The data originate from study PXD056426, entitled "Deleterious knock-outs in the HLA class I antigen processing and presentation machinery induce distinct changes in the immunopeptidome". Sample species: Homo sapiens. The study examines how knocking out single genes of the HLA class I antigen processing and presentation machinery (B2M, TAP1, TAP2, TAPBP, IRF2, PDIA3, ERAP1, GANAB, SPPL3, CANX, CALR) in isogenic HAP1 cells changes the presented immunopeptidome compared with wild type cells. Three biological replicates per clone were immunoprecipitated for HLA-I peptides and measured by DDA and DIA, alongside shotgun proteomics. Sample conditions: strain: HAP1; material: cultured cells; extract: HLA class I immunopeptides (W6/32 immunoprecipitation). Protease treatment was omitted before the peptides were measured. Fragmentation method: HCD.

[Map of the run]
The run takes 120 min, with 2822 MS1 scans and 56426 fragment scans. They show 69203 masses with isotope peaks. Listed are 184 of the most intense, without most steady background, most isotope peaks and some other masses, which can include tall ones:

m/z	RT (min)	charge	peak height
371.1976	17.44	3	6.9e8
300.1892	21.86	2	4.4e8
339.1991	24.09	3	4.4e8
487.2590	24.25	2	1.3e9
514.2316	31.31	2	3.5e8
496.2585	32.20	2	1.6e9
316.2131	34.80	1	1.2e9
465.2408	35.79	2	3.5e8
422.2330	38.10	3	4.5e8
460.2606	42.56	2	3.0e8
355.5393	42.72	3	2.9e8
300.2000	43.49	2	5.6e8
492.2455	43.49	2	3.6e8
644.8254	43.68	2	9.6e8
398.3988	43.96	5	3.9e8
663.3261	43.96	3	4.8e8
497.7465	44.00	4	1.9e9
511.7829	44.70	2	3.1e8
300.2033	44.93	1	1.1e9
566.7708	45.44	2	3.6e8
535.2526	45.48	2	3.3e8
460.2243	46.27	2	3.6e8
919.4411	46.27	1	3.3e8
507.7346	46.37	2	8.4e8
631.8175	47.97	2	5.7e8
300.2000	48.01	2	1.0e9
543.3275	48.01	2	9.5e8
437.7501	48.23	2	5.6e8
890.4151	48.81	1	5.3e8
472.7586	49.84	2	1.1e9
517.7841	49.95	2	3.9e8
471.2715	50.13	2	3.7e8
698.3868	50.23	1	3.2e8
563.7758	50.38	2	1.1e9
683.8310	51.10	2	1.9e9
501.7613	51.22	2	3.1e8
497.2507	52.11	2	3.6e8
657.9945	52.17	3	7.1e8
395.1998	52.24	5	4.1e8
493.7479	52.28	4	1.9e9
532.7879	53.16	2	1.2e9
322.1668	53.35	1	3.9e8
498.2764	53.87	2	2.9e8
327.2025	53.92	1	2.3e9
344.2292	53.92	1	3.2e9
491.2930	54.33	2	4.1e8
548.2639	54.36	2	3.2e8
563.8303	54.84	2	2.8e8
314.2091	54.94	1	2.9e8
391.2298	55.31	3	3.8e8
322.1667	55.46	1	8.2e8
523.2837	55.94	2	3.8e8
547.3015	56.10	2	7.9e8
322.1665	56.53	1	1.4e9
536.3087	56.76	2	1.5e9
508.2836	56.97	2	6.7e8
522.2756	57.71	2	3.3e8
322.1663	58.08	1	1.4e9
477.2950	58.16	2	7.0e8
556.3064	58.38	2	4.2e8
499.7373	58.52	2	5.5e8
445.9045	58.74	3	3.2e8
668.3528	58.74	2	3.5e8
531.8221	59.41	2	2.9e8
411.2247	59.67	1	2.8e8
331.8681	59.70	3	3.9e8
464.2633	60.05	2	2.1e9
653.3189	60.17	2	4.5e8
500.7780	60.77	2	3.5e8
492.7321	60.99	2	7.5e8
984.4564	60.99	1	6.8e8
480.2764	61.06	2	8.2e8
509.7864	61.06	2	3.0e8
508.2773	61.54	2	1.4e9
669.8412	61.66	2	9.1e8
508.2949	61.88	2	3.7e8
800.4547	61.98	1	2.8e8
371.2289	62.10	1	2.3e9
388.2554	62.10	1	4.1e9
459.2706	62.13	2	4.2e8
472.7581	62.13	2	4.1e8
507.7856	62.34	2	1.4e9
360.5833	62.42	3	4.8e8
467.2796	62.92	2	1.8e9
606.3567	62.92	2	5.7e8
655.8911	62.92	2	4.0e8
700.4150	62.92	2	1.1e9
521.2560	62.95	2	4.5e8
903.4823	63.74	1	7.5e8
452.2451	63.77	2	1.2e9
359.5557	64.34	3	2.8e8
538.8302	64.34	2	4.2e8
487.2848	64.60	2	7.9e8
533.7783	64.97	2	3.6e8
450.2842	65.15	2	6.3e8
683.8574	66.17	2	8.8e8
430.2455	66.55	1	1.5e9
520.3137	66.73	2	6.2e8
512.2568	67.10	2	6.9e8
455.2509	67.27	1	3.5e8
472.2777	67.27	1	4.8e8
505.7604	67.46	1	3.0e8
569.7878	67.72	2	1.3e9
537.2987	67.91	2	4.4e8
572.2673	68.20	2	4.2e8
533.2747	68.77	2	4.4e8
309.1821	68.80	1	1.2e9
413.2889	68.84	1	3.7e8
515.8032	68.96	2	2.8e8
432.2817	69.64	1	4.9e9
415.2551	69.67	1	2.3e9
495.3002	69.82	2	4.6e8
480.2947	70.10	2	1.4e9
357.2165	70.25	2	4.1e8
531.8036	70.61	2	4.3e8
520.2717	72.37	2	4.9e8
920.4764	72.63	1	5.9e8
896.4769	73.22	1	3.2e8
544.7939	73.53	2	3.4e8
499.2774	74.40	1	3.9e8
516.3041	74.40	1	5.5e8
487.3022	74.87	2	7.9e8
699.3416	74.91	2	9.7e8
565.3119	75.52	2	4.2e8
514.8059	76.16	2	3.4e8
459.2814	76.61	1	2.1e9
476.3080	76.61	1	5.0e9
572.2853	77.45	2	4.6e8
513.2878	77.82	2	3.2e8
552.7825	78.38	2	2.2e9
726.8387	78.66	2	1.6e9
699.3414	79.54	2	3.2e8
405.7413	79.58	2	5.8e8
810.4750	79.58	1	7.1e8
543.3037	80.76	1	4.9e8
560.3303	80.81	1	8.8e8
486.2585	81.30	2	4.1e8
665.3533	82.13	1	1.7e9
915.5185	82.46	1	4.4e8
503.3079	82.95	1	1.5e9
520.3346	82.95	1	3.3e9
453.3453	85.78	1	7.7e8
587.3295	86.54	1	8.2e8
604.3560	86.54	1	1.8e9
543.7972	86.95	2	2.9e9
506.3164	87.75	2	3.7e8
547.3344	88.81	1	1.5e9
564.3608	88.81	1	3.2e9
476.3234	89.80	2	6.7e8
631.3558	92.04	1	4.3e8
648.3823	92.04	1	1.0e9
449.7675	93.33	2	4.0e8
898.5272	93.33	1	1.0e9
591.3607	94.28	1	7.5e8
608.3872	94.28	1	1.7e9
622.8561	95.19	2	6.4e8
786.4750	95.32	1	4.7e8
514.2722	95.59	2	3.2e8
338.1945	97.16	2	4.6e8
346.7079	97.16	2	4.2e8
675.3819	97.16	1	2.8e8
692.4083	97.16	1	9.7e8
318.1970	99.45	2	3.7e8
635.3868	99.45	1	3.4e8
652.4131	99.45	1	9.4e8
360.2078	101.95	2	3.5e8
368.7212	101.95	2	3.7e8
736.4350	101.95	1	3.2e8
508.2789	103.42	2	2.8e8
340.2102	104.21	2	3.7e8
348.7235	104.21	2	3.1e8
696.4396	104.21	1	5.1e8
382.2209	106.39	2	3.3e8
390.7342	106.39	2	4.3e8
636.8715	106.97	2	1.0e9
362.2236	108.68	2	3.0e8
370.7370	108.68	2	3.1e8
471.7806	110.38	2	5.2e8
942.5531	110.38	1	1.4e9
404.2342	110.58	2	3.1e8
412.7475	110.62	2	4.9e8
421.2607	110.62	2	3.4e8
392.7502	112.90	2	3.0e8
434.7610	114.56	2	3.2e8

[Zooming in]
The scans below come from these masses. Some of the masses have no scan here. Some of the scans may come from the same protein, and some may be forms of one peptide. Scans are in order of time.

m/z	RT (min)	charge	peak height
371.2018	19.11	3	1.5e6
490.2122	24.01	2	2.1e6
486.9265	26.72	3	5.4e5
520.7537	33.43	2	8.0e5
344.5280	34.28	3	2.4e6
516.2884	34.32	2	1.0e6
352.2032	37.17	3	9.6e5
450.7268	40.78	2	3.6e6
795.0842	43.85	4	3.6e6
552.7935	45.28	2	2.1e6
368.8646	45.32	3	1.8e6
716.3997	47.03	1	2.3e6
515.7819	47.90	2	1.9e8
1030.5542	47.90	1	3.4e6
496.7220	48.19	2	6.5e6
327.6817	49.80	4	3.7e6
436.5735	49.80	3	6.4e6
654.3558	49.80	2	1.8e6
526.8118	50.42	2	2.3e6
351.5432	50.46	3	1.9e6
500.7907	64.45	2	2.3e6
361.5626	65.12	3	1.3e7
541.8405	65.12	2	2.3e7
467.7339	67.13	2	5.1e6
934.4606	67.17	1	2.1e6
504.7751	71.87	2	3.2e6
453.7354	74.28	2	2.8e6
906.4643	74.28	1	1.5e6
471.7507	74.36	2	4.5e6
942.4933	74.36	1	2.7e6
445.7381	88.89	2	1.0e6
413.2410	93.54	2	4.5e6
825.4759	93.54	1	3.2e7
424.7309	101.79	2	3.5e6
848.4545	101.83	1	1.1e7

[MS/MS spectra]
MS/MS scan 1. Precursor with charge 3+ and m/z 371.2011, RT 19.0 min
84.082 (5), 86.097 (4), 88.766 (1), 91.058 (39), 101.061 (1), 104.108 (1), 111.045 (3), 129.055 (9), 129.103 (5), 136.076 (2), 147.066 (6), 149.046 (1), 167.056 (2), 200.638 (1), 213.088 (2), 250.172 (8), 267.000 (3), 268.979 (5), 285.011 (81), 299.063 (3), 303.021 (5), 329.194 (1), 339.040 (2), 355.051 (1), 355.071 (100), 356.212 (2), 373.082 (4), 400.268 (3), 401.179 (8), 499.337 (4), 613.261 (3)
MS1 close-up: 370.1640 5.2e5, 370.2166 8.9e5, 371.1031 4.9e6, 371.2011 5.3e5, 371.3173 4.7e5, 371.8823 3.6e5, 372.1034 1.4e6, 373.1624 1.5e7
Top hit: REDPDPRKV (0.90)
Protein: Aspartate aminotransferase, cytoplasmic (GOT1, P17174)
Peaks accounted for:
499.34	y_4
250.17	y_4 2+
356.21	y_6 2+
401.18	b_3
613.26	b_5
84.08	Imm-K-NH3

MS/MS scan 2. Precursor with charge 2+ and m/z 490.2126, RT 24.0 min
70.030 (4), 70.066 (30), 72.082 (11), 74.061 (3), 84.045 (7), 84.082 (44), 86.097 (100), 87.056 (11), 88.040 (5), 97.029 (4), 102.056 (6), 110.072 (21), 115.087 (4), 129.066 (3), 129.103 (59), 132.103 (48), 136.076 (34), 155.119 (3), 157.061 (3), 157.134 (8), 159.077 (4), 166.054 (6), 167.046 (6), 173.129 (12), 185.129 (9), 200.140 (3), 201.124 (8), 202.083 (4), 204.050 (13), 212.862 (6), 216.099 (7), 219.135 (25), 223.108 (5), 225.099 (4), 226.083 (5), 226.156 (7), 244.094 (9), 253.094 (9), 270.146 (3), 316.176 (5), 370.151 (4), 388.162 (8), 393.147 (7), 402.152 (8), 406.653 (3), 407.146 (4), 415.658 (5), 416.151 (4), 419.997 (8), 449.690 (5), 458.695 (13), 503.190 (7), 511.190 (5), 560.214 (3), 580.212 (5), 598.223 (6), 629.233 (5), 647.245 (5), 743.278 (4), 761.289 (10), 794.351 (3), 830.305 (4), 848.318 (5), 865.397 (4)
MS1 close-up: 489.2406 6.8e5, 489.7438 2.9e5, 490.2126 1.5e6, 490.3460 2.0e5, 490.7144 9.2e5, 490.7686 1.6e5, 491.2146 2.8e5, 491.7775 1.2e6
Top hit: YSHDGSNSL (0.99)
Protein: Extracellular matrix organizing protein FRAS1 (FRAS1, Q86XX4)
Peaks accounted for:
132.10	y_1
219.14	y_2
388.16	b_3
503.19	b_4
560.21	b_5
647.25	b_6
761.29	b_7
848.32	b_8
201.12	y_2-H2O
370.15	b_3-H2O
629.23	b_6-H2O
743.28	b_7-H2O
830.31	b_8-H2O
415.66	b_8-H2O 2+
416.15	b_8-NH3 2+
223.11	a_2
202.08	int SN
225.10	int SH
253.09	int HD
86.10	Imm-L/I
87.06	Imm-N
88.04	Imm-D
110.07	Imm-H
136.08	Imm-Y

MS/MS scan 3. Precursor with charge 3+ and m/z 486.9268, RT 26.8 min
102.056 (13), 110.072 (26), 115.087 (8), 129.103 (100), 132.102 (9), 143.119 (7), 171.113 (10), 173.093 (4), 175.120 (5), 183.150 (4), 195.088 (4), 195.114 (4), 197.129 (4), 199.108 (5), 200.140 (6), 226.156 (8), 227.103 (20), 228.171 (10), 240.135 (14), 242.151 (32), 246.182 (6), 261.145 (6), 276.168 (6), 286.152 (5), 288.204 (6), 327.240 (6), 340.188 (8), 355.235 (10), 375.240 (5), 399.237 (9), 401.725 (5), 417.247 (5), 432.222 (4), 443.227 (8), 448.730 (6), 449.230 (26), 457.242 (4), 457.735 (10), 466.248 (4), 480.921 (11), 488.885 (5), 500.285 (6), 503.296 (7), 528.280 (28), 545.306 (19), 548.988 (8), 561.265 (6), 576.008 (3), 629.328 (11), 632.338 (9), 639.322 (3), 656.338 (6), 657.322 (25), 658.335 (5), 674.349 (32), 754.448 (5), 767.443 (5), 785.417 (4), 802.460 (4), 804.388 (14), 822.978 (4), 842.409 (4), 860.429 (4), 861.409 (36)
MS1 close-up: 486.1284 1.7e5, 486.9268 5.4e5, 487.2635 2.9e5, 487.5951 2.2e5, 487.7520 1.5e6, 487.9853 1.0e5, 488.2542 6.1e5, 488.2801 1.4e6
Top hit: RELEEKEQERL (0.99)
Protein: Kinesin-like protein KIF3A (KIF3A, Q9Y496)
Peaks accounted for:
132.10	y_1
288.20	y_2
417.25	y_3
545.31	y_4
674.35	y_5
401.73	y_6 2+
466.25	y_7 2+
286.15	b_2
399.24	b_3
528.28	b_4
657.32	b_5
785.42	b_6
457.74	b_7 2+
656.34	y_5-H2O
457.24	y_7-H2O 2+
448.73	b_7-H2O 2+
500.29	a_4
629.33	a_5
480.92	prec-H2O 3+
102.06	Imm-E

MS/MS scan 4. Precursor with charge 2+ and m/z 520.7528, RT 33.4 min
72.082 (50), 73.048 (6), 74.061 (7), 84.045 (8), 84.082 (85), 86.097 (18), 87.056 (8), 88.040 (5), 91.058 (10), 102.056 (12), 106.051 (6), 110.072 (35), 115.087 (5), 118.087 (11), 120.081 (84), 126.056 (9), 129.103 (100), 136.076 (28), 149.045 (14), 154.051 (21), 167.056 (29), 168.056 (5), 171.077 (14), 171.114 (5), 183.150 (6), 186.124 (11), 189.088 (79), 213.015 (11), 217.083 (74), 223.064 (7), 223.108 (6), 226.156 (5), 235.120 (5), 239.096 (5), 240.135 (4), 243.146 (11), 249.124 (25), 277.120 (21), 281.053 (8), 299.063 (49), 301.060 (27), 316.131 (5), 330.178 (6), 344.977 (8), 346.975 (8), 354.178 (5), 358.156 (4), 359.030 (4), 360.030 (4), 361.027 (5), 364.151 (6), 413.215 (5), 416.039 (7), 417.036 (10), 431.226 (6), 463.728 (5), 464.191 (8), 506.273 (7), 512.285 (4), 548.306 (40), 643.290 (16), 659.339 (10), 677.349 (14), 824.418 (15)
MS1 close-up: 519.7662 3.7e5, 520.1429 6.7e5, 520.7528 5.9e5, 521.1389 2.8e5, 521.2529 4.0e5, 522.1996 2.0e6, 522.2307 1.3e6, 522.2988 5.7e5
Top hit: SEFEGGKSTV (0.90)
Protein: Nuclear pore complex protein Nup88 (NUP88, Q99567)
Peaks accounted for:
118.09	y_1
548.31	y_6
677.35	y_7
824.42	y_8
217.08	b_2
364.15	b_3
659.34	y_7-H2O
189.09	a_2
243.15	int GGK
330.18	int GGKS
72.08	Imm-V
74.06	Imm-T
84.05	Imm-E-H2O
84.08	Imm-K-NH3
102.06	Imm-E
120.08	Imm-F

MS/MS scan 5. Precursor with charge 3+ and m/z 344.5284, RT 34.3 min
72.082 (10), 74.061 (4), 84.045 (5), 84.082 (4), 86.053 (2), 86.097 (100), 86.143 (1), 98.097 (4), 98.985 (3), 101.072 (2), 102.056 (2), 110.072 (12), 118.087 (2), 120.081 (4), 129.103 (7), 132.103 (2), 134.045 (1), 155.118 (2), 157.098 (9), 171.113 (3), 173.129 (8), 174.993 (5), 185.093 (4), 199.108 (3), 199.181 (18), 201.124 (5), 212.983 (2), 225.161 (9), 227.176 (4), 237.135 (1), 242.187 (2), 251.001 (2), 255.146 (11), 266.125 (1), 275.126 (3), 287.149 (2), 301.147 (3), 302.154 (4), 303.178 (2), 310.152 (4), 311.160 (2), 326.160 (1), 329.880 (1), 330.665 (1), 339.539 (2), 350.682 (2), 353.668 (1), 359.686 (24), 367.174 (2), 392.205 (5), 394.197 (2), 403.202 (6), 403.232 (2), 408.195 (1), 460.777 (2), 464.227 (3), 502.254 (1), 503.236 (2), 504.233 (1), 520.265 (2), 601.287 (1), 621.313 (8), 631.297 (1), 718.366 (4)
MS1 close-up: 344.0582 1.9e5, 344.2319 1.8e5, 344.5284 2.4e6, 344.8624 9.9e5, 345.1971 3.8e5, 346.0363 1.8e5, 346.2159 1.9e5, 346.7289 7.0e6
Top hit: LLSPTQHHV (0.99)
Protein: Nuclear pore complex protein Nup88 (NUP88, Q99567)
Peaks accounted for:
118.09	y_1
255.15	y_2
392.21	y_3
520.27	y_4
621.31	y_5
311.16	y_5 2+
718.37	y_6
359.69	y_6 2+
403.20	y_7 2+
227.18	b_2
237.14	y_2-H2O
502.25	y_4-H2O
503.24	y_4-NH3
302.15	y_5-H2O 2+
350.68	y_6-H2O 2+
394.20	y_7-H2O 2+
199.18	a_2
157.10	int SP-CO
171.11	int PT-CO
173.13	int LS-CO
185.09	int SP
199.11	int PT
201.12	int LS
266.13	int QH
275.13	int HH
367.17	int TQH
464.23	int PTQH
504.23	int TQHH
601.29	int PTQHH
72.08	Imm-V
74.06	Imm-T
84.05	Imm-Q-NH3
86.10	Imm-L/I
101.07	Imm-Q
110.07	Imm-H

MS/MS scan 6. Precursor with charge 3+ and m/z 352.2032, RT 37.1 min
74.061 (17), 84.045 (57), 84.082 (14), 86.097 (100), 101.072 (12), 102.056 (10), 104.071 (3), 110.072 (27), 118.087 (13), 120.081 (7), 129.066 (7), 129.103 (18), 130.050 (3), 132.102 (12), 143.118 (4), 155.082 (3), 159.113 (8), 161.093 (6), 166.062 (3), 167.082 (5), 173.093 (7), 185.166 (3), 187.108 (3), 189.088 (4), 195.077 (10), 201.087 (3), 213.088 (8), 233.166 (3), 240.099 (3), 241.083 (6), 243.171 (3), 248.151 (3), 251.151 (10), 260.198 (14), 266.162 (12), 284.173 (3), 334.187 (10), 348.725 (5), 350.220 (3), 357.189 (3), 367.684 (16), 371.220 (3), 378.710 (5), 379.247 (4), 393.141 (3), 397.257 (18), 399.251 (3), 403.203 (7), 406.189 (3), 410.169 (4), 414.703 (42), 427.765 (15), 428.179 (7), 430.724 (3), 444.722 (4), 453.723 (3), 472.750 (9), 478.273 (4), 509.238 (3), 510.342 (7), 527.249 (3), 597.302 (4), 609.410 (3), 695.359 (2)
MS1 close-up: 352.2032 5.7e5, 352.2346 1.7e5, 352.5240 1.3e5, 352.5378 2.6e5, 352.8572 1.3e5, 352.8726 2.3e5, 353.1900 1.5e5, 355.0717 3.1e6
Top hit: QETSVIHKI (0.99)
Protein: Zinc finger protein 654 (ZNF654, Q8IZM8)
Peaks accounted for:
132.10	y_1
260.20	y_2
397.26	y_3
510.34	y_4
609.41	y_5
348.73	y_6 2+
399.25	y_7 2+
243.17	y_2-NH3
379.25	y_3-H2O
240.10	b_2-H2O
241.08	b_2-NH3
428.18	b_4-H2O
527.25	b_5-H2O
101.07	a_1
350.22	int VIH
74.06	Imm-T
84.05	Imm-E-H2O
84.08	Imm-K-NH3
86.10	Imm-L/I
102.06	Imm-E
110.07	Imm-H

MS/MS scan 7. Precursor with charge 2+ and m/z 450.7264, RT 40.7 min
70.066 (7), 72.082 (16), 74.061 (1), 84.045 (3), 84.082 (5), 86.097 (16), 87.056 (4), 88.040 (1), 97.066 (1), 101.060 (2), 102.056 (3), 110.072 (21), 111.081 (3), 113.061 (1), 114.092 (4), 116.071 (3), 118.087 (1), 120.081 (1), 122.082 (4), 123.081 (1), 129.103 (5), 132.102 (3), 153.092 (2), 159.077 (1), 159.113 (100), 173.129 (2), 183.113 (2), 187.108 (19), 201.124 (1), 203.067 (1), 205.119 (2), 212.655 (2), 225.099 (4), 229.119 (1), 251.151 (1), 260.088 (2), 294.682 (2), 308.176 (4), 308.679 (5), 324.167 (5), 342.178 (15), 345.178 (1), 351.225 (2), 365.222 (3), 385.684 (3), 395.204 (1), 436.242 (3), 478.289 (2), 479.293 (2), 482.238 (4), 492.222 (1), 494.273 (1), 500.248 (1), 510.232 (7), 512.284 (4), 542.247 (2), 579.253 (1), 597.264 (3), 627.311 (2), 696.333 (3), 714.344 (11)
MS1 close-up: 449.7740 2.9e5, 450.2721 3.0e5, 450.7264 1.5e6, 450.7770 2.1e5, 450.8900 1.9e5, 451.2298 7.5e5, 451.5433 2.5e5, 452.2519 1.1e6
Top hit: SVSDGIHSV (0.99)
Protein: Cadherin EGF LAG seven-pass G-type receptor 1 (CELSR1, Q9NYQ6)
Peaks accounted for:
118.09	y_1
205.12	y_2
342.18	y_3
512.28	y_5
627.31	y_6
714.34	y_7
187.11	b_2
696.33	b_7
324.17	y_3-H2O
494.27	y_5-H2O
159.11	a_2
203.07	int SD
225.10	int HS
251.15	int IH
260.09	int SDG
395.20	int GIHS
72.08	Imm-V
86.10	Imm-L/I
88.04	Imm-D
110.07	Imm-H

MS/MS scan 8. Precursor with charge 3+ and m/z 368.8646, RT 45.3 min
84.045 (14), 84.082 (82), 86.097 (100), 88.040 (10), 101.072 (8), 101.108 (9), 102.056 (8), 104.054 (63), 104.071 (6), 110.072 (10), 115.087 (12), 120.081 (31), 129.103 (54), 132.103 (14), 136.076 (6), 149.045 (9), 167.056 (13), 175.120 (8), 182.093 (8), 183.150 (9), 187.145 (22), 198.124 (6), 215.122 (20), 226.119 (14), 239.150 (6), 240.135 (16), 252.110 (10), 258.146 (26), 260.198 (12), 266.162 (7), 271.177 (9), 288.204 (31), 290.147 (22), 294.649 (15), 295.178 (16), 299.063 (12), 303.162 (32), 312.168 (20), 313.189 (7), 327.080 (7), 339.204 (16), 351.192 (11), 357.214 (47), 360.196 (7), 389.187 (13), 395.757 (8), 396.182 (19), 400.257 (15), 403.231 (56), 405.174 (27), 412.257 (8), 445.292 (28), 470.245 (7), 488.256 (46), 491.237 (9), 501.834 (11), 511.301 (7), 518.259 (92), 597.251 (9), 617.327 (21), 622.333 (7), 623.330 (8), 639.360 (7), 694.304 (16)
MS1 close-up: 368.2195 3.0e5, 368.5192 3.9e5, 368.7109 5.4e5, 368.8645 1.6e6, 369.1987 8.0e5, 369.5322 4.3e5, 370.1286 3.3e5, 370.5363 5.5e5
Top hit: KEVMVDDRL (0.99)
Protein: Ras-related protein Rab-7a (RAB7A, P51149)
Peaks accounted for:
132.10	y_1
288.20	y_2
403.23	y_3
518.26	y_4
617.33	y_5
258.15	b_2
357.21	b_3
488.26	b_4
271.18	y_2-NH3
240.14	b_2-H2O
339.20	b_3-H2O
470.25	b_4-H2O
101.11	a_1
84.05	Imm-E-H2O
84.08	Imm-K-NH3
86.10	Imm-L/I
88.04	Imm-D
102.06	Imm-E
104.05	Imm-M

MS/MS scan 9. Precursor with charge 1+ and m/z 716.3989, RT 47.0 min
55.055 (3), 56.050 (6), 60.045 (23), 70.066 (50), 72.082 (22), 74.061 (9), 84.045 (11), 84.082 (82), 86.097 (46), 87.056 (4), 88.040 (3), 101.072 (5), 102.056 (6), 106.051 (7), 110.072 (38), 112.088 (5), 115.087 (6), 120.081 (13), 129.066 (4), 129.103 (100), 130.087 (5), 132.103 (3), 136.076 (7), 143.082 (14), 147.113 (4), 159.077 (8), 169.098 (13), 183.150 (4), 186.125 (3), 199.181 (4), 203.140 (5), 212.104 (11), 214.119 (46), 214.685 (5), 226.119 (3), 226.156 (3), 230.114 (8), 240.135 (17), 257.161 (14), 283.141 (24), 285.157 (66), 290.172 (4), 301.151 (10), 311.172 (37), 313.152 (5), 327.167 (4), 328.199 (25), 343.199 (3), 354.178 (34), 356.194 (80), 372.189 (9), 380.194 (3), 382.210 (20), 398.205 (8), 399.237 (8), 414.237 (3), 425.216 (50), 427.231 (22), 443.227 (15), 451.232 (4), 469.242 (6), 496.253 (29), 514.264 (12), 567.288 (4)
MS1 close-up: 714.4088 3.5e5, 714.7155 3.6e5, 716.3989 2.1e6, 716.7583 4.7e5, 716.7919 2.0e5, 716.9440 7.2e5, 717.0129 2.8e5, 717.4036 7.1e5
Top hit: SAAAAAAAL (0.60); else AAAAAASAL (0.30)
The fragments do not clearly separate these candidates.
Peaks accounted for, taking the likeliest candidate:
132.10	y_1
203.14	y_2
159.08	b_2
230.11	b_3
301.15	b_4
372.19	b_5
443.23	b_6
514.26	b_7
283.14	b_4-H2O
354.18	b_5-H2O
425.22	b_6-H2O
496.25	b_7-H2O
567.29	b_8-H2O
60.05	a_1
214.12	int AAA
285.16	int AAAA
86.10	Imm-L/I

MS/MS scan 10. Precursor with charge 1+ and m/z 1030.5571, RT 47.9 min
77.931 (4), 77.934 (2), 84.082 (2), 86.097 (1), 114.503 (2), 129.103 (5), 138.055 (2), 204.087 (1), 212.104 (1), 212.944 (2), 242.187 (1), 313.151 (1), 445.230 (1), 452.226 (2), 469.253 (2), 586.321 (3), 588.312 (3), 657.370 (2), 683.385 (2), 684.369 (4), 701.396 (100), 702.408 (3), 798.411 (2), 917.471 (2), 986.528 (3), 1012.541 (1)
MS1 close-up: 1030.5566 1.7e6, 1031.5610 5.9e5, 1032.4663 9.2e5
Top hit: TIDPNTRTL (0.90)
Protein: GTP-binding protein 4 (GTPBP4, Q9BZE4)
Peaks accounted for:
701.40	y_6
798.41	b_7
586.32	y_5-H2O
683.39	y_6-H2O
684.37	y_6-NH3
1012.54	prec-H2O
212.10	int PN
313.15	int PNT
469.25	int PNTR
86.10	Imm-L/I

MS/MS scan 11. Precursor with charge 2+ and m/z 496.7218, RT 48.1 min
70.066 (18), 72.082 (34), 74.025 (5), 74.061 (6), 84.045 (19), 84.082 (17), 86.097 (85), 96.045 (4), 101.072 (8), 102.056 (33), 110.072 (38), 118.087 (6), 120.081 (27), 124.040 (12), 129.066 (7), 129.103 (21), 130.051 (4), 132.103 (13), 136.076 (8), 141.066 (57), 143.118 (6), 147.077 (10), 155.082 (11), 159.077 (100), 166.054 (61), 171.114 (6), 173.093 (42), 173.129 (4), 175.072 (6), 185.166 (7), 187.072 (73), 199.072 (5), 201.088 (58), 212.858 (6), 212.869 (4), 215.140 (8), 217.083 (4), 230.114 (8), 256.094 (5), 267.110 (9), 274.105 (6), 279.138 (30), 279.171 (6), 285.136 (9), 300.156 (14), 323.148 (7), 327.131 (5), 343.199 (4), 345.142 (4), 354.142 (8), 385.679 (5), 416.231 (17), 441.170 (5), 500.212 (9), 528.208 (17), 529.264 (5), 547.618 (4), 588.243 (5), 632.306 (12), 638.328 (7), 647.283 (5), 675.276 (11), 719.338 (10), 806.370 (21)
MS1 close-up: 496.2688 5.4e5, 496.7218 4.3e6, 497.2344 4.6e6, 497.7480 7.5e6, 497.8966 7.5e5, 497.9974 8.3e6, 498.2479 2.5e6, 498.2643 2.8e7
Top hit: GESSSEHFL (0.99)
Protein: ADP-ribosylhydrolase ARH3 (ADPRS, Q9NX46)
Peaks accounted for:
132.10	y_1
279.17	y_2
416.23	y_3
632.31	y_5
719.34	y_6
806.37	y_7
187.07	b_2
274.11	b_3
256.09	b_3-H2O
159.08	a_2
354.14	int SEH
84.05	Imm-E-H2O
86.10	Imm-L/I
102.06	Imm-E
110.07	Imm-H
120.08	Imm-F

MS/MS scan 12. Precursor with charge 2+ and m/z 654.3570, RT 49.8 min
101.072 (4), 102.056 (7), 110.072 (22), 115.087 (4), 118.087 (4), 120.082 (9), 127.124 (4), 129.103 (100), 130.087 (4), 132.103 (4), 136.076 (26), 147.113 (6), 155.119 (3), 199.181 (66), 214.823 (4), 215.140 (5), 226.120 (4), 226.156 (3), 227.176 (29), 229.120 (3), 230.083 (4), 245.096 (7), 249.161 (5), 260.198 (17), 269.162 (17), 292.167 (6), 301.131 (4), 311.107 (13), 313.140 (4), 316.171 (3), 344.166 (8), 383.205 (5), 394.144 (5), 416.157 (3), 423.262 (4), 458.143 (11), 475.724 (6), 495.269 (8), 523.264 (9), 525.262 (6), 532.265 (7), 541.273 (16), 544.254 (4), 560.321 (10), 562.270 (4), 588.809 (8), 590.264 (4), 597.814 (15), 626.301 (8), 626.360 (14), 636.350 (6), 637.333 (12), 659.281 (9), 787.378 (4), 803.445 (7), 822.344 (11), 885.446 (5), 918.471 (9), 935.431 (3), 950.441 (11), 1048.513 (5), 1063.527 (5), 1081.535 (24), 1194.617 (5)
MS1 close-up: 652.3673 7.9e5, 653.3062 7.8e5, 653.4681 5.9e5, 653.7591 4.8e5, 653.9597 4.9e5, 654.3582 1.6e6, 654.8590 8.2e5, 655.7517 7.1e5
Top hit: ILYDKDHYKL (0.99)
Protein: GTP-binding protein 4 (GTPBP4, Q9BZE4)
Peaks accounted for:
132.10	y_1
260.20	y_2
423.26	y_3
560.32	y_4
803.45	y_6
918.47	y_7
1081.54	y_8
541.27	y_8 2+
1194.62	y_9
597.81	y_9 2+
227.18	b_2
885.45	b_7
1048.51	b_8
588.81	b_9 2+
1063.53	y_8-H2O
532.27	y_8-H2O 2+
199.18	a_2
292.17	int YK
301.13	int HY
416.16	int DHY
544.25	int KDHY
110.07	Imm-H
136.08	Imm-Y

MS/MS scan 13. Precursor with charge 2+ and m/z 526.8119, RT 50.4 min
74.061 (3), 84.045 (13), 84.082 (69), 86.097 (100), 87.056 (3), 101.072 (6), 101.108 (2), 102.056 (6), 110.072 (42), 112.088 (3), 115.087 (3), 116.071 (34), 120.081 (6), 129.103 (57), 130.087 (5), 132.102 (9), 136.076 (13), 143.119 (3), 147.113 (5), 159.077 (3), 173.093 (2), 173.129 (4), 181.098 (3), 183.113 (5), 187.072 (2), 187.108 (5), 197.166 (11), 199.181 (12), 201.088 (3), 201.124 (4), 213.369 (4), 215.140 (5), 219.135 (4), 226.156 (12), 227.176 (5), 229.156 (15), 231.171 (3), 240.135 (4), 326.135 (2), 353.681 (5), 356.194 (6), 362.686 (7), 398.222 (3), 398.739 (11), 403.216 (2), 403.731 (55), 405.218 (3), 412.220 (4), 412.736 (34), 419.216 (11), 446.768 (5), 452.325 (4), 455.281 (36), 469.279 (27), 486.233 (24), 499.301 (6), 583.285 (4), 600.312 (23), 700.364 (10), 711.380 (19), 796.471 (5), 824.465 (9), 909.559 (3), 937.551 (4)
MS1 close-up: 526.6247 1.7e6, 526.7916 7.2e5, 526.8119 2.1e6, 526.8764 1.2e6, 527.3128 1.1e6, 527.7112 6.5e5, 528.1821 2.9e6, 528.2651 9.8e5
Top hit: REAEPKLLP (0.99)
Protein: E3 ubiquitin-protein ligase TRIM33 (TRIM33, Q9UPN9)
Peaks accounted for:
116.07	y_1
229.16	y_2
486.23	b_4
583.29	b_5
711.38	b_6
356.19	b_6 2+
824.47	b_7
412.74	b_7 2+
937.55	b_8
469.28	b_8 2+
452.33	y_4-H2O
403.73	b_7-H2O 2+
796.47	a_7
909.56	a_8
173.09	int EA-CO
199.18	int LL-CO
201.09	int EA
226.16	int PK
227.18	int LL
84.05	Imm-E-H2O
84.08	Imm-K-NH3
86.10	Imm-L/I
101.11	Imm-K
102.06	Imm-E
112.09	Imm-R-NH3

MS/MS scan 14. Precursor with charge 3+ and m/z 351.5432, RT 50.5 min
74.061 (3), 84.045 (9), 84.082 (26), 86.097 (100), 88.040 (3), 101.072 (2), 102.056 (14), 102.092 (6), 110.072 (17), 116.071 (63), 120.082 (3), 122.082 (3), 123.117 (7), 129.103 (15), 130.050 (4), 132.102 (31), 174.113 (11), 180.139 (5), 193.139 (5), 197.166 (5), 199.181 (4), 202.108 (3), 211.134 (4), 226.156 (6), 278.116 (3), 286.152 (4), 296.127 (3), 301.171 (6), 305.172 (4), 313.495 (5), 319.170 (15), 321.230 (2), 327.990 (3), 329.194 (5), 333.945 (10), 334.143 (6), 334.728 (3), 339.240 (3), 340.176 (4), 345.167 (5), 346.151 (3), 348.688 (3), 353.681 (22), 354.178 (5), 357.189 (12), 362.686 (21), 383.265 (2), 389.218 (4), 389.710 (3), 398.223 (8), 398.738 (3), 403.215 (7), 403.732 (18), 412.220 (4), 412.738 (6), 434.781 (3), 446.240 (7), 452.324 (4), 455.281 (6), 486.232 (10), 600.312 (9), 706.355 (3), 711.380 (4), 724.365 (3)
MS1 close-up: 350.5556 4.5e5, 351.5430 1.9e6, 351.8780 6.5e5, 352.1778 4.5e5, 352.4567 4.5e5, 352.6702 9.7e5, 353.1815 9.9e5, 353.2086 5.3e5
The same neutral mass as scan 13, in a different charge state and at about the same time. Shared peaks include scan 13's b_4, b_6, b_7 2+ and y_1.
Top hit: REAEPKLLP (0.99)
Protein: E3 ubiquitin-protein ligase TRIM33 (TRIM33, Q9UPN9)
Peaks accounted for:
116.07	y_1
286.15	b_2
357.19	b_3
486.23	b_4
711.38	b_6
412.74	b_7 2+
452.32	y_4-H2O
403.73	b_7-H2O 2+
329.19	a_3
339.24	int PKL
84.05	Imm-E-H2O
84.08	Imm-K-NH3
86.10	Imm-L/I
102.06	Imm-E

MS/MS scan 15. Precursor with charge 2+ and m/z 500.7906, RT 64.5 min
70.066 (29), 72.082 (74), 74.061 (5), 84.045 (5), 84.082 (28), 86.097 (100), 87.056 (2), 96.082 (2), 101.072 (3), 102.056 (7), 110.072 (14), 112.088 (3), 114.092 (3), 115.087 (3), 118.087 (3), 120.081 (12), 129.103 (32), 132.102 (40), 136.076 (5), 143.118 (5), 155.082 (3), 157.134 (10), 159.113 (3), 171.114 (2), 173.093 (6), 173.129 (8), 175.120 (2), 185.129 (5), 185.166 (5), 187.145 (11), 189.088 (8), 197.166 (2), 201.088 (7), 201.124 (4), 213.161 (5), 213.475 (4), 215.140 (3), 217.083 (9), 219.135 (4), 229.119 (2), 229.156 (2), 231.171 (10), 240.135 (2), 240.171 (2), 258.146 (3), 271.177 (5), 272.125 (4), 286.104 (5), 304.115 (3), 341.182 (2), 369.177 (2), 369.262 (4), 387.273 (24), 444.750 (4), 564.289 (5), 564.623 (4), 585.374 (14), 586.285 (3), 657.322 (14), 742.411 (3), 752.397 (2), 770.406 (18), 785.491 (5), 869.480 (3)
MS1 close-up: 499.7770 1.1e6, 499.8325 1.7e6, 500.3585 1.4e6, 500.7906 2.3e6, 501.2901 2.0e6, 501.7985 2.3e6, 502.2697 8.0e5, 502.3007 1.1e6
Top hit: KEQAEALVL (0.99)
Protein: Zinc finger protein 142 (ZNF142, P52746)
Peaks accounted for:
132.10	y_1
231.17	y_2
258.15	b_2
586.29	b_5
657.32	b_6
770.41	b_7
869.48	b_8
114.09	y_1-H2O
213.16	y_2-H2O
240.14	b_2-H2O
369.18	b_3-NH3
752.40	b_7-H2O
742.41	a_7
157.13	int AL-CO
173.09	int AE-CO
185.13	int AL
201.09	int AE
272.13	int AEA
72.08	Imm-V
84.05	Imm-E-H2O
84.08	Imm-K-NH3
86.10	Imm-L/I
101.07	Imm-Q
102.06	Imm-E

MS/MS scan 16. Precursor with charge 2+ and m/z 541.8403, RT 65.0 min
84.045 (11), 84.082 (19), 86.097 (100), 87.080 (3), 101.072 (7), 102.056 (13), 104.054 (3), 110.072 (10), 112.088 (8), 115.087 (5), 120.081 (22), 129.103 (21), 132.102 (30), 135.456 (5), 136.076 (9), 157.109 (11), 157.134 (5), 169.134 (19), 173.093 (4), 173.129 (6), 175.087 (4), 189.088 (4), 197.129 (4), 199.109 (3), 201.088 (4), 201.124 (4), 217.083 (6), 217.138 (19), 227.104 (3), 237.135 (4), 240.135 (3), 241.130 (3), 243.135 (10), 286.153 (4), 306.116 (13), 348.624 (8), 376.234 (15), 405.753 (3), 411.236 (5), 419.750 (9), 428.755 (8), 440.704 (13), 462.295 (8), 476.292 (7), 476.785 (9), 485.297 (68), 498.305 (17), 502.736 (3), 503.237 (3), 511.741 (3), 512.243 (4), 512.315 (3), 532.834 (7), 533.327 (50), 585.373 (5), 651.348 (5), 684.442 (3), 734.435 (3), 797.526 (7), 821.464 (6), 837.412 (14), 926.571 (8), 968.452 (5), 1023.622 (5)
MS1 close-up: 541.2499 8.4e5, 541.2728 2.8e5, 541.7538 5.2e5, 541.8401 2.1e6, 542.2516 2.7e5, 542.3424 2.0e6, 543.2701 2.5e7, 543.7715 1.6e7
Top hit: RELVPRSIL (0.99)
Protein: LIM domain-binding protein 2 (LDB2, O43679)
Peaks accounted for:
132.10	y_1
585.37	y_5
684.44	y_6
797.53	y_7
926.57	y_8
286.15	b_2
498.31	b_4
376.23	b_6 2+
419.75	b_7 2+
476.29	b_8 2+
734.44	b_6-NH3
821.46	b_7-NH3
411.24	b_7-NH3 2+
532.83	prec-H2O 2+
533.33	prec-NH3 2+
84.05	Imm-E-H2O
86.10	Imm-L/I
102.06	Imm-E
112.09	Imm-R-NH3

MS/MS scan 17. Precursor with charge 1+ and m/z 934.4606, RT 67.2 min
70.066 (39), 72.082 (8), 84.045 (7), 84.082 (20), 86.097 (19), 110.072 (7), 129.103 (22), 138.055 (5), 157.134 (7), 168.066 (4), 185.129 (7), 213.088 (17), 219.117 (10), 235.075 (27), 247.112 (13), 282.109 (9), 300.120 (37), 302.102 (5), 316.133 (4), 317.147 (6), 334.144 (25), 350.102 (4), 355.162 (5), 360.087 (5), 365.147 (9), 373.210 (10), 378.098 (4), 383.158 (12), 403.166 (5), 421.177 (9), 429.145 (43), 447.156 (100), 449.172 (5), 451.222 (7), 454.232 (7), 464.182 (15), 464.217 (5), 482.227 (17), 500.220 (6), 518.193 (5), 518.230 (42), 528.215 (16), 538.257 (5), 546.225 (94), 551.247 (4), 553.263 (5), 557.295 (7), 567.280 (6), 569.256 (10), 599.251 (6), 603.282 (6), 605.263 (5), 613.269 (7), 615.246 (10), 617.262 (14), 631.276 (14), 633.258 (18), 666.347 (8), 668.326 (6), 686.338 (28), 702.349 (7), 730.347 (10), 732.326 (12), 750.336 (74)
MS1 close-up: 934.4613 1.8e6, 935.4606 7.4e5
Top hit: ALPDSM[+15.9949]VSV (0.99)
Protein: Next to BRCA1 gene 1 protein (NBR1, Q14596)
Peaks accounted for:
451.22	y_4
538.26	y_5
750.34	y_7
185.13	b_2
631.28	b_6
730.35	b_7
686.34	y_7-CH4SO
732.33	y_7-H2O
567.28	b_6-CH4SO
613.27	b_6-H2O
666.35	b_7-CH4SO
157.13	a_2
603.28	a_6
702.35	a_7
282.11	int PDS-H2O
300.12	int PDS
316.13	int SM[+15.9949]V-H2O
334.14	int SM[+15.9949]V
350.10	int DSM[+15.9949]
421.18	int SM[+15.9949]VS
447.16	int PDSM[+15.9949]
449.17	int DSM[+15.9949]V
546.23	int PDSM[+15.9949]V
633.26	int PDSM[+15.9949]VS
70.07	Imm-P
72.08	Imm-V
86.10	Imm-L/I

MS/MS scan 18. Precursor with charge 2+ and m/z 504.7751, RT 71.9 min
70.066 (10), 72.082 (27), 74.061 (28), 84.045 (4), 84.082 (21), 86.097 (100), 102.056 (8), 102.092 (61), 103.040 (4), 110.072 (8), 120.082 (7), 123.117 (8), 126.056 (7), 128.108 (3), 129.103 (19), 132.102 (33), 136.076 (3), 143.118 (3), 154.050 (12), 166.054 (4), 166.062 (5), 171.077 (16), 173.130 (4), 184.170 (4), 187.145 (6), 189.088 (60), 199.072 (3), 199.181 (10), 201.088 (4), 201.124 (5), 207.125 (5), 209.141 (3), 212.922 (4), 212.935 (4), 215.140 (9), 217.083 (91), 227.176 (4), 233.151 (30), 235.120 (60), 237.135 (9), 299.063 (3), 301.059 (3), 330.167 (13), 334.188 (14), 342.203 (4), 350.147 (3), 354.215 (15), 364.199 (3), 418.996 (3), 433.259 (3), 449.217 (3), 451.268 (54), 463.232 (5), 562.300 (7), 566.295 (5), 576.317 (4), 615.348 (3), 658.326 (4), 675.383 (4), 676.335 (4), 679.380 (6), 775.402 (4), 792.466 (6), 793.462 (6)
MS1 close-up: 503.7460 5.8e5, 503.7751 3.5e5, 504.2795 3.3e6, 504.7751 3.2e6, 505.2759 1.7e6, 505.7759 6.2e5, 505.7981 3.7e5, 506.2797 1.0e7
Top hit: SEILDPHVV (0.99)
Protein: Nuclear pore complex protein Nup88 (NUP88, Q99567)
Peaks accounted for:
354.22	y_3
451.27	y_4
566.30	y_5
679.38	y_6
792.47	y_7
217.08	b_2
330.17	b_3
433.26	y_4-H2O
199.07	b_2-H2O
189.09	a_2
199.18	int IL-CO
207.13	int PH-CO
209.14	int HV-CO
227.18	int IL
235.12	int PH
237.14	int HV
334.19	int PHV
342.20	int ILD
350.15	int DPH
449.22	int DPHV
463.23	int LDPH
70.07	Imm-P
72.08	Imm-V
84.05	Imm-E-H2O
86.10	Imm-L/I
102.06	Imm-E
110.07	Imm-H

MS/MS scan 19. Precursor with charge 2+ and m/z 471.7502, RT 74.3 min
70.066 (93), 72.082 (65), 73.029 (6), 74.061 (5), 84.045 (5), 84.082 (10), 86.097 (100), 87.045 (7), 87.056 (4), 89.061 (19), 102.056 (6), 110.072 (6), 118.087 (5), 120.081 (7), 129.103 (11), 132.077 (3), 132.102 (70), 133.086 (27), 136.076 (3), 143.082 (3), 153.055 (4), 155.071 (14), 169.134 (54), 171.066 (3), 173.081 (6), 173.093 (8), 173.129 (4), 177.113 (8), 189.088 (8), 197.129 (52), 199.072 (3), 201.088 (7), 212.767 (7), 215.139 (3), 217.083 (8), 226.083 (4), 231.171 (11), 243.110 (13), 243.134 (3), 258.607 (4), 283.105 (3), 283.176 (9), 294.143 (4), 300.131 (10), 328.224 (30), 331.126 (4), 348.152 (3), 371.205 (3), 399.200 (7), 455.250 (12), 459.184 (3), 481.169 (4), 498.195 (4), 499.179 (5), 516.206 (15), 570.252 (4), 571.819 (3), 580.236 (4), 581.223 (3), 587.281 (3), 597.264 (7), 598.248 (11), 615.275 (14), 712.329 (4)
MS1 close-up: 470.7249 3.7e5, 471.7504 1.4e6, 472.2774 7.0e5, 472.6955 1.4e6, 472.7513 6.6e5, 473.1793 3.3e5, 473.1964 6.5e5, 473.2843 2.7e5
Top hit: SENQGVPVL (0.99)
Protein: ADP-ribosylation factor-like protein 4A (ARL4A, P40617)
Peaks accounted for:
132.10	y_1
231.17	y_2
328.22	y_3
217.08	b_2
331.13	b_3
459.18	b_4
516.21	b_5
615.28	b_6
712.33	b_7
199.07	b_2-H2O
498.20	b_5-H2O
499.18	b_5-NH3
597.26	b_6-H2O
598.25	b_6-NH3
189.09	a_2
587.28	a_6
169.13	int VP-CO
197.13	int VP
243.11	int NQ
300.13	int NQG
399.20	int NQGV
70.07	Imm-P
72.08	Imm-V
84.05	Imm-E-H2O
86.10	Imm-L/I
87.06	Imm-N
102.06	Imm-E

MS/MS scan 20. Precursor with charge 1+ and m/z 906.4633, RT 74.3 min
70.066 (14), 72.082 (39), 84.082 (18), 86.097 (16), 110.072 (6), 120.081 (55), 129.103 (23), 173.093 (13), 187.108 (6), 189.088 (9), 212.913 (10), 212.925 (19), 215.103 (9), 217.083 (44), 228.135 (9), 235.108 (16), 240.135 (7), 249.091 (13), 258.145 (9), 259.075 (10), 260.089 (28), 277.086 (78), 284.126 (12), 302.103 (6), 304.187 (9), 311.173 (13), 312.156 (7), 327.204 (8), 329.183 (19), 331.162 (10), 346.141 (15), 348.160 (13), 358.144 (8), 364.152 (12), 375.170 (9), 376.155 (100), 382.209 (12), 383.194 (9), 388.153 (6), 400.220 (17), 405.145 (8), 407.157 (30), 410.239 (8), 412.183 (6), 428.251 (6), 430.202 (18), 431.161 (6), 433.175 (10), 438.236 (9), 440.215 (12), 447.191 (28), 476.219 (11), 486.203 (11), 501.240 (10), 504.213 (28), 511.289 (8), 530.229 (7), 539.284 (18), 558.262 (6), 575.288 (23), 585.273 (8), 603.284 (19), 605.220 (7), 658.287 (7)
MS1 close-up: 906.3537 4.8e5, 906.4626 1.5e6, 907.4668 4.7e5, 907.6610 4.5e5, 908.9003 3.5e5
Top hit: M[+15.9949]EVAGVTAL (0.99)
Protein: 26S proteasome non-ATPase regulatory subunit 2 (PSMD2, Q13200)
Peaks accounted for:
304.19	y_3
277.09	b_2
376.16	b_3
447.19	b_4
504.21	b_5
603.28	b_6
312.16	b_3-CH4SO
383.19	b_4-CH4SO
440.22	b_5-CH4SO
486.20	b_5-H2O
539.28	b_6-CH4SO
585.27	b_6-H2O
249.09	a_2
348.16	a_3
476.22	a_5
575.29	a_6
228.14	int VAG
240.14	int GVT-H2O
258.15	int GVT
327.20	int VAGV
329.18	int AGVT
72.08	Imm-V
86.10	Imm-L/I

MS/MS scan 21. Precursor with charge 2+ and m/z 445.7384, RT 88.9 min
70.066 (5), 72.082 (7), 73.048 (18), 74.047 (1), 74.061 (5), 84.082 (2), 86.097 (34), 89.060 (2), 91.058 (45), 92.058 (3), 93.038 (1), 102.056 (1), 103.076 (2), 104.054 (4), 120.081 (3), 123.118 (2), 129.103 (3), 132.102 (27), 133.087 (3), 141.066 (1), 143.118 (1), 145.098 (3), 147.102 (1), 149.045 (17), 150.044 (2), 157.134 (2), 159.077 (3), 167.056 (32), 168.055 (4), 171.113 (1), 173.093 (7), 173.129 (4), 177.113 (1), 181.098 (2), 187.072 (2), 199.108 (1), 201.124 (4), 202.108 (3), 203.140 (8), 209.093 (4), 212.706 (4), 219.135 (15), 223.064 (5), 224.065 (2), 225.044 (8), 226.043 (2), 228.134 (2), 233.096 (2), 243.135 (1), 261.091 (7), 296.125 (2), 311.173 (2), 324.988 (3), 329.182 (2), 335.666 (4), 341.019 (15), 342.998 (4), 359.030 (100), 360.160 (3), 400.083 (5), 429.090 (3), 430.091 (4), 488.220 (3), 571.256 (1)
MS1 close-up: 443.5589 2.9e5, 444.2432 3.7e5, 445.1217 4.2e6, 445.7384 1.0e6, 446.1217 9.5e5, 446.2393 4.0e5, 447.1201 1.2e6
Against scan 20, this peptide measures about 15.99 Da lighter. Shifted by that mass: scan 20's b_2 to 261.09, b_3 to 360.16, b_5 to 488.22.
Top hit: MEVAGVTAL (0.98)
Protein: 26S proteasome non-ATPase regulatory subunit 2 (PSMD2, Q13200)
Peaks accounted for:
132.10	y_1
203.14	y_2
261.09	b_2
360.16	b_3
488.22	b_5
233.10	a_2
228.13	int VAG
329.18	int AGVT
72.08	Imm-V
74.06	Imm-T
86.10	Imm-L/I
102.06	Imm-E
104.05	Imm-M

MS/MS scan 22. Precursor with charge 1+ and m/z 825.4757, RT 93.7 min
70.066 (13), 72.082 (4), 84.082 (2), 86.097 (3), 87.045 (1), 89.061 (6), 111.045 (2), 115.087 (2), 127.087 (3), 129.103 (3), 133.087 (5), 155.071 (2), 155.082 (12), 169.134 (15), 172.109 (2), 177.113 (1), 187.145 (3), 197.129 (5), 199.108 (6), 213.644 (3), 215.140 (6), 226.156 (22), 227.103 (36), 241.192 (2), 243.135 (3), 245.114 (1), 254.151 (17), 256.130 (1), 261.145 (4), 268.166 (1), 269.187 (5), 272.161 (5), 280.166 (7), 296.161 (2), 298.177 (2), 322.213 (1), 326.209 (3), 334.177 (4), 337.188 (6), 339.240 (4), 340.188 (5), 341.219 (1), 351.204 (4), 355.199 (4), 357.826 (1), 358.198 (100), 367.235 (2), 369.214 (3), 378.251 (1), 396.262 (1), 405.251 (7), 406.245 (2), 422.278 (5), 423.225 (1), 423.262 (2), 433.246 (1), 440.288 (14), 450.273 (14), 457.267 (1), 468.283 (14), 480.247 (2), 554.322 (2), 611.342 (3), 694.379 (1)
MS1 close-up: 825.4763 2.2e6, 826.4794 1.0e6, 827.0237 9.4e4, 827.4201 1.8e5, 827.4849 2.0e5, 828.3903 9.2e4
Top hit: TLGPVPEI (0.99)
Protein: Probable rRNA-processing protein EBP2 (EBNA1BP2, Q99848)
Peaks accounted for:
261.15	y_2
358.20	y_3
457.27	y_4
554.32	y_5
611.34	y_6
215.14	b_2
272.16	b_3
369.21	b_4
468.28	b_5
694.38	b_7
243.14	y_2-H2O
340.19	y_3-H2O
351.20	b_4-H2O
450.27	b_5-H2O
187.15	a_2
341.22	a_4
440.29	a_5
127.09	int GP-CO
155.08	int GP
169.13	int PV-CO
197.13	int PV
199.11	int PE-CO
227.10	int PE
254.15	int GPV
268.17	int LGP
367.24	int LGPV
423.23	int PVPE
70.07	Imm-P
72.08	Imm-V
86.10	Imm-L/I

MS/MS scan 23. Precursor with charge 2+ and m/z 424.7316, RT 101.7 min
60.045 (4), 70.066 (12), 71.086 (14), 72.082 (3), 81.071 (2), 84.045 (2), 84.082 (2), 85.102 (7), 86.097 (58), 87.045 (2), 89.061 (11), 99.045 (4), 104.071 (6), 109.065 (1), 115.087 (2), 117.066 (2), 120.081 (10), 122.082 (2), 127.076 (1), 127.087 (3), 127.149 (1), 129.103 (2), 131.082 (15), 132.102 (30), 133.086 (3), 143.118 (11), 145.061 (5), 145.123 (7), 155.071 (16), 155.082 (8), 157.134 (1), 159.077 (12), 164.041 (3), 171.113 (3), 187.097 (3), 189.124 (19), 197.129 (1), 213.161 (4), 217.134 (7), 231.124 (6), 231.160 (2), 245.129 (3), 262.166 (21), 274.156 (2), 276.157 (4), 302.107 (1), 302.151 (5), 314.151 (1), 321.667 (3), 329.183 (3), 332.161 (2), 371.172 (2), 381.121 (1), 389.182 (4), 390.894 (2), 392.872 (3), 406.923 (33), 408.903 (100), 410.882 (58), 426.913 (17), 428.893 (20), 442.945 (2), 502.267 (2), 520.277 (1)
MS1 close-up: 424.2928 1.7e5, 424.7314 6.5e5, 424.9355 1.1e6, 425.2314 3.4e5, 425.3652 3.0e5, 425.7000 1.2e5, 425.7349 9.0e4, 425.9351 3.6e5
Top hit: SAIGPFSGL (0.95)
Protein: KRR1 small subunit processome component homolog (KRR1, Q13601)
Peaks accounted for:
132.10	y_1
189.12	y_2
276.16	y_3
520.28	y_5
159.08	b_2
329.18	b_4
171.11	y_2-H2O
502.27	y_5-H2O
60.05	a_1
131.08	a_2
302.15	int GPF
314.15	int PFS-H2O
332.16	int PFS
389.18	int GPFS
70.07	Imm-P
86.10	Imm-L/I
120.08	Imm-F

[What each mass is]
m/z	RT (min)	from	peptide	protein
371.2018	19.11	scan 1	REDPDPRKV	GOT1
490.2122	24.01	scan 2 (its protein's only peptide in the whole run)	YSHDGSNSL	FRAS1 (rests on one peptide)
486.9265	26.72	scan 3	RELEEKEQERL	KIF3A
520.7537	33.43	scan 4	SEFEGGKSTV	NUP88
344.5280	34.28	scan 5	LLSPTQHHV	NUP88
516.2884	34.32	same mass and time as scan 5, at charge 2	LLSPTQHHV	NUP88
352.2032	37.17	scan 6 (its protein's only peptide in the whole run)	QETSVIHKI	ZNF654 (rests on one peptide)
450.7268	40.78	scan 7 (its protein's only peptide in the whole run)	SVSDGIHSV	CELSR1 (rests on one peptide)
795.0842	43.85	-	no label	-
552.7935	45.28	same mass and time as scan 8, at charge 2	KEVMVDDRL	RAB7A
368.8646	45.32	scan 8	KEVMVDDRL	RAB7A
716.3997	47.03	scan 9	SAAAAAAAL (uncertain)	-
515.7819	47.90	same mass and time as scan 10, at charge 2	TIDPNTRTL	GTPBP4
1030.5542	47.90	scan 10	TIDPNTRTL	GTPBP4
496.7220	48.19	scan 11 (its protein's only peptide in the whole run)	GESSSEHFL	ADPRS (rests on one peptide)
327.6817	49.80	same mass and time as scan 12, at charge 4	ILYDKDHYKL	GTPBP4
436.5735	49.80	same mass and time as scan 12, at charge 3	ILYDKDHYKL	GTPBP4
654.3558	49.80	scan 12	ILYDKDHYKL	GTPBP4
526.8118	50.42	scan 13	REAEPKLLP	TRIM33
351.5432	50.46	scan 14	REAEPKLLP	TRIM33
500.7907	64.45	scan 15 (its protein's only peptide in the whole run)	KEQAEALVL	ZNF142 (rests on one peptide)
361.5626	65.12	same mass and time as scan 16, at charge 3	RELVPRSIL	LDB2
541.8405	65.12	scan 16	RELVPRSIL	LDB2
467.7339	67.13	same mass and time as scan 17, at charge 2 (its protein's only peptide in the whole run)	ALPDSM[+15.9949]VSV	NBR1 (rests on one peptide)
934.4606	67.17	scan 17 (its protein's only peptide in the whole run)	ALPDSM[+15.9949]VSV	NBR1 (rests on one peptide)
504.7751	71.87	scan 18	SEILDPHVV	NUP88
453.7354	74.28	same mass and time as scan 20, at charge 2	M[+15.9949]EVAGVTAL	PSMD2
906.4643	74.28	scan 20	M[+15.9949]EVAGVTAL	PSMD2
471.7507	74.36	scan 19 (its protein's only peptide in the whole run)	SENQGVPVL	ARL4A (rests on one peptide)
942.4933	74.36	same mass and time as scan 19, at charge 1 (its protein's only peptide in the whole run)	SENQGVPVL	ARL4A (rests on one peptide)
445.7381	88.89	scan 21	MEVAGVTAL	PSMD2
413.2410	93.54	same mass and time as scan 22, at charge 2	TLGPVPEI	EBNA1BP2
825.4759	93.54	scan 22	TLGPVPEI	EBNA1BP2
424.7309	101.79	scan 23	SAIGPFSGL	KRR1
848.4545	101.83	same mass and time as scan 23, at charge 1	SAIGPFSGL	KRR1

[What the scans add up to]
- Scans 4, 5 and 18: 3 peptides of Nuclear pore complex protein Nup88 (NUP88, Q99567). These scans cover residues 115-123, 144-153 and 181-189 of its 741 residues.
- Scans 10 and 12: 2 peptides of GTP-binding protein 4 (GTPBP4, Q9BZE4). These scans cover residues 85-94 and 163-171 of its 634 residues.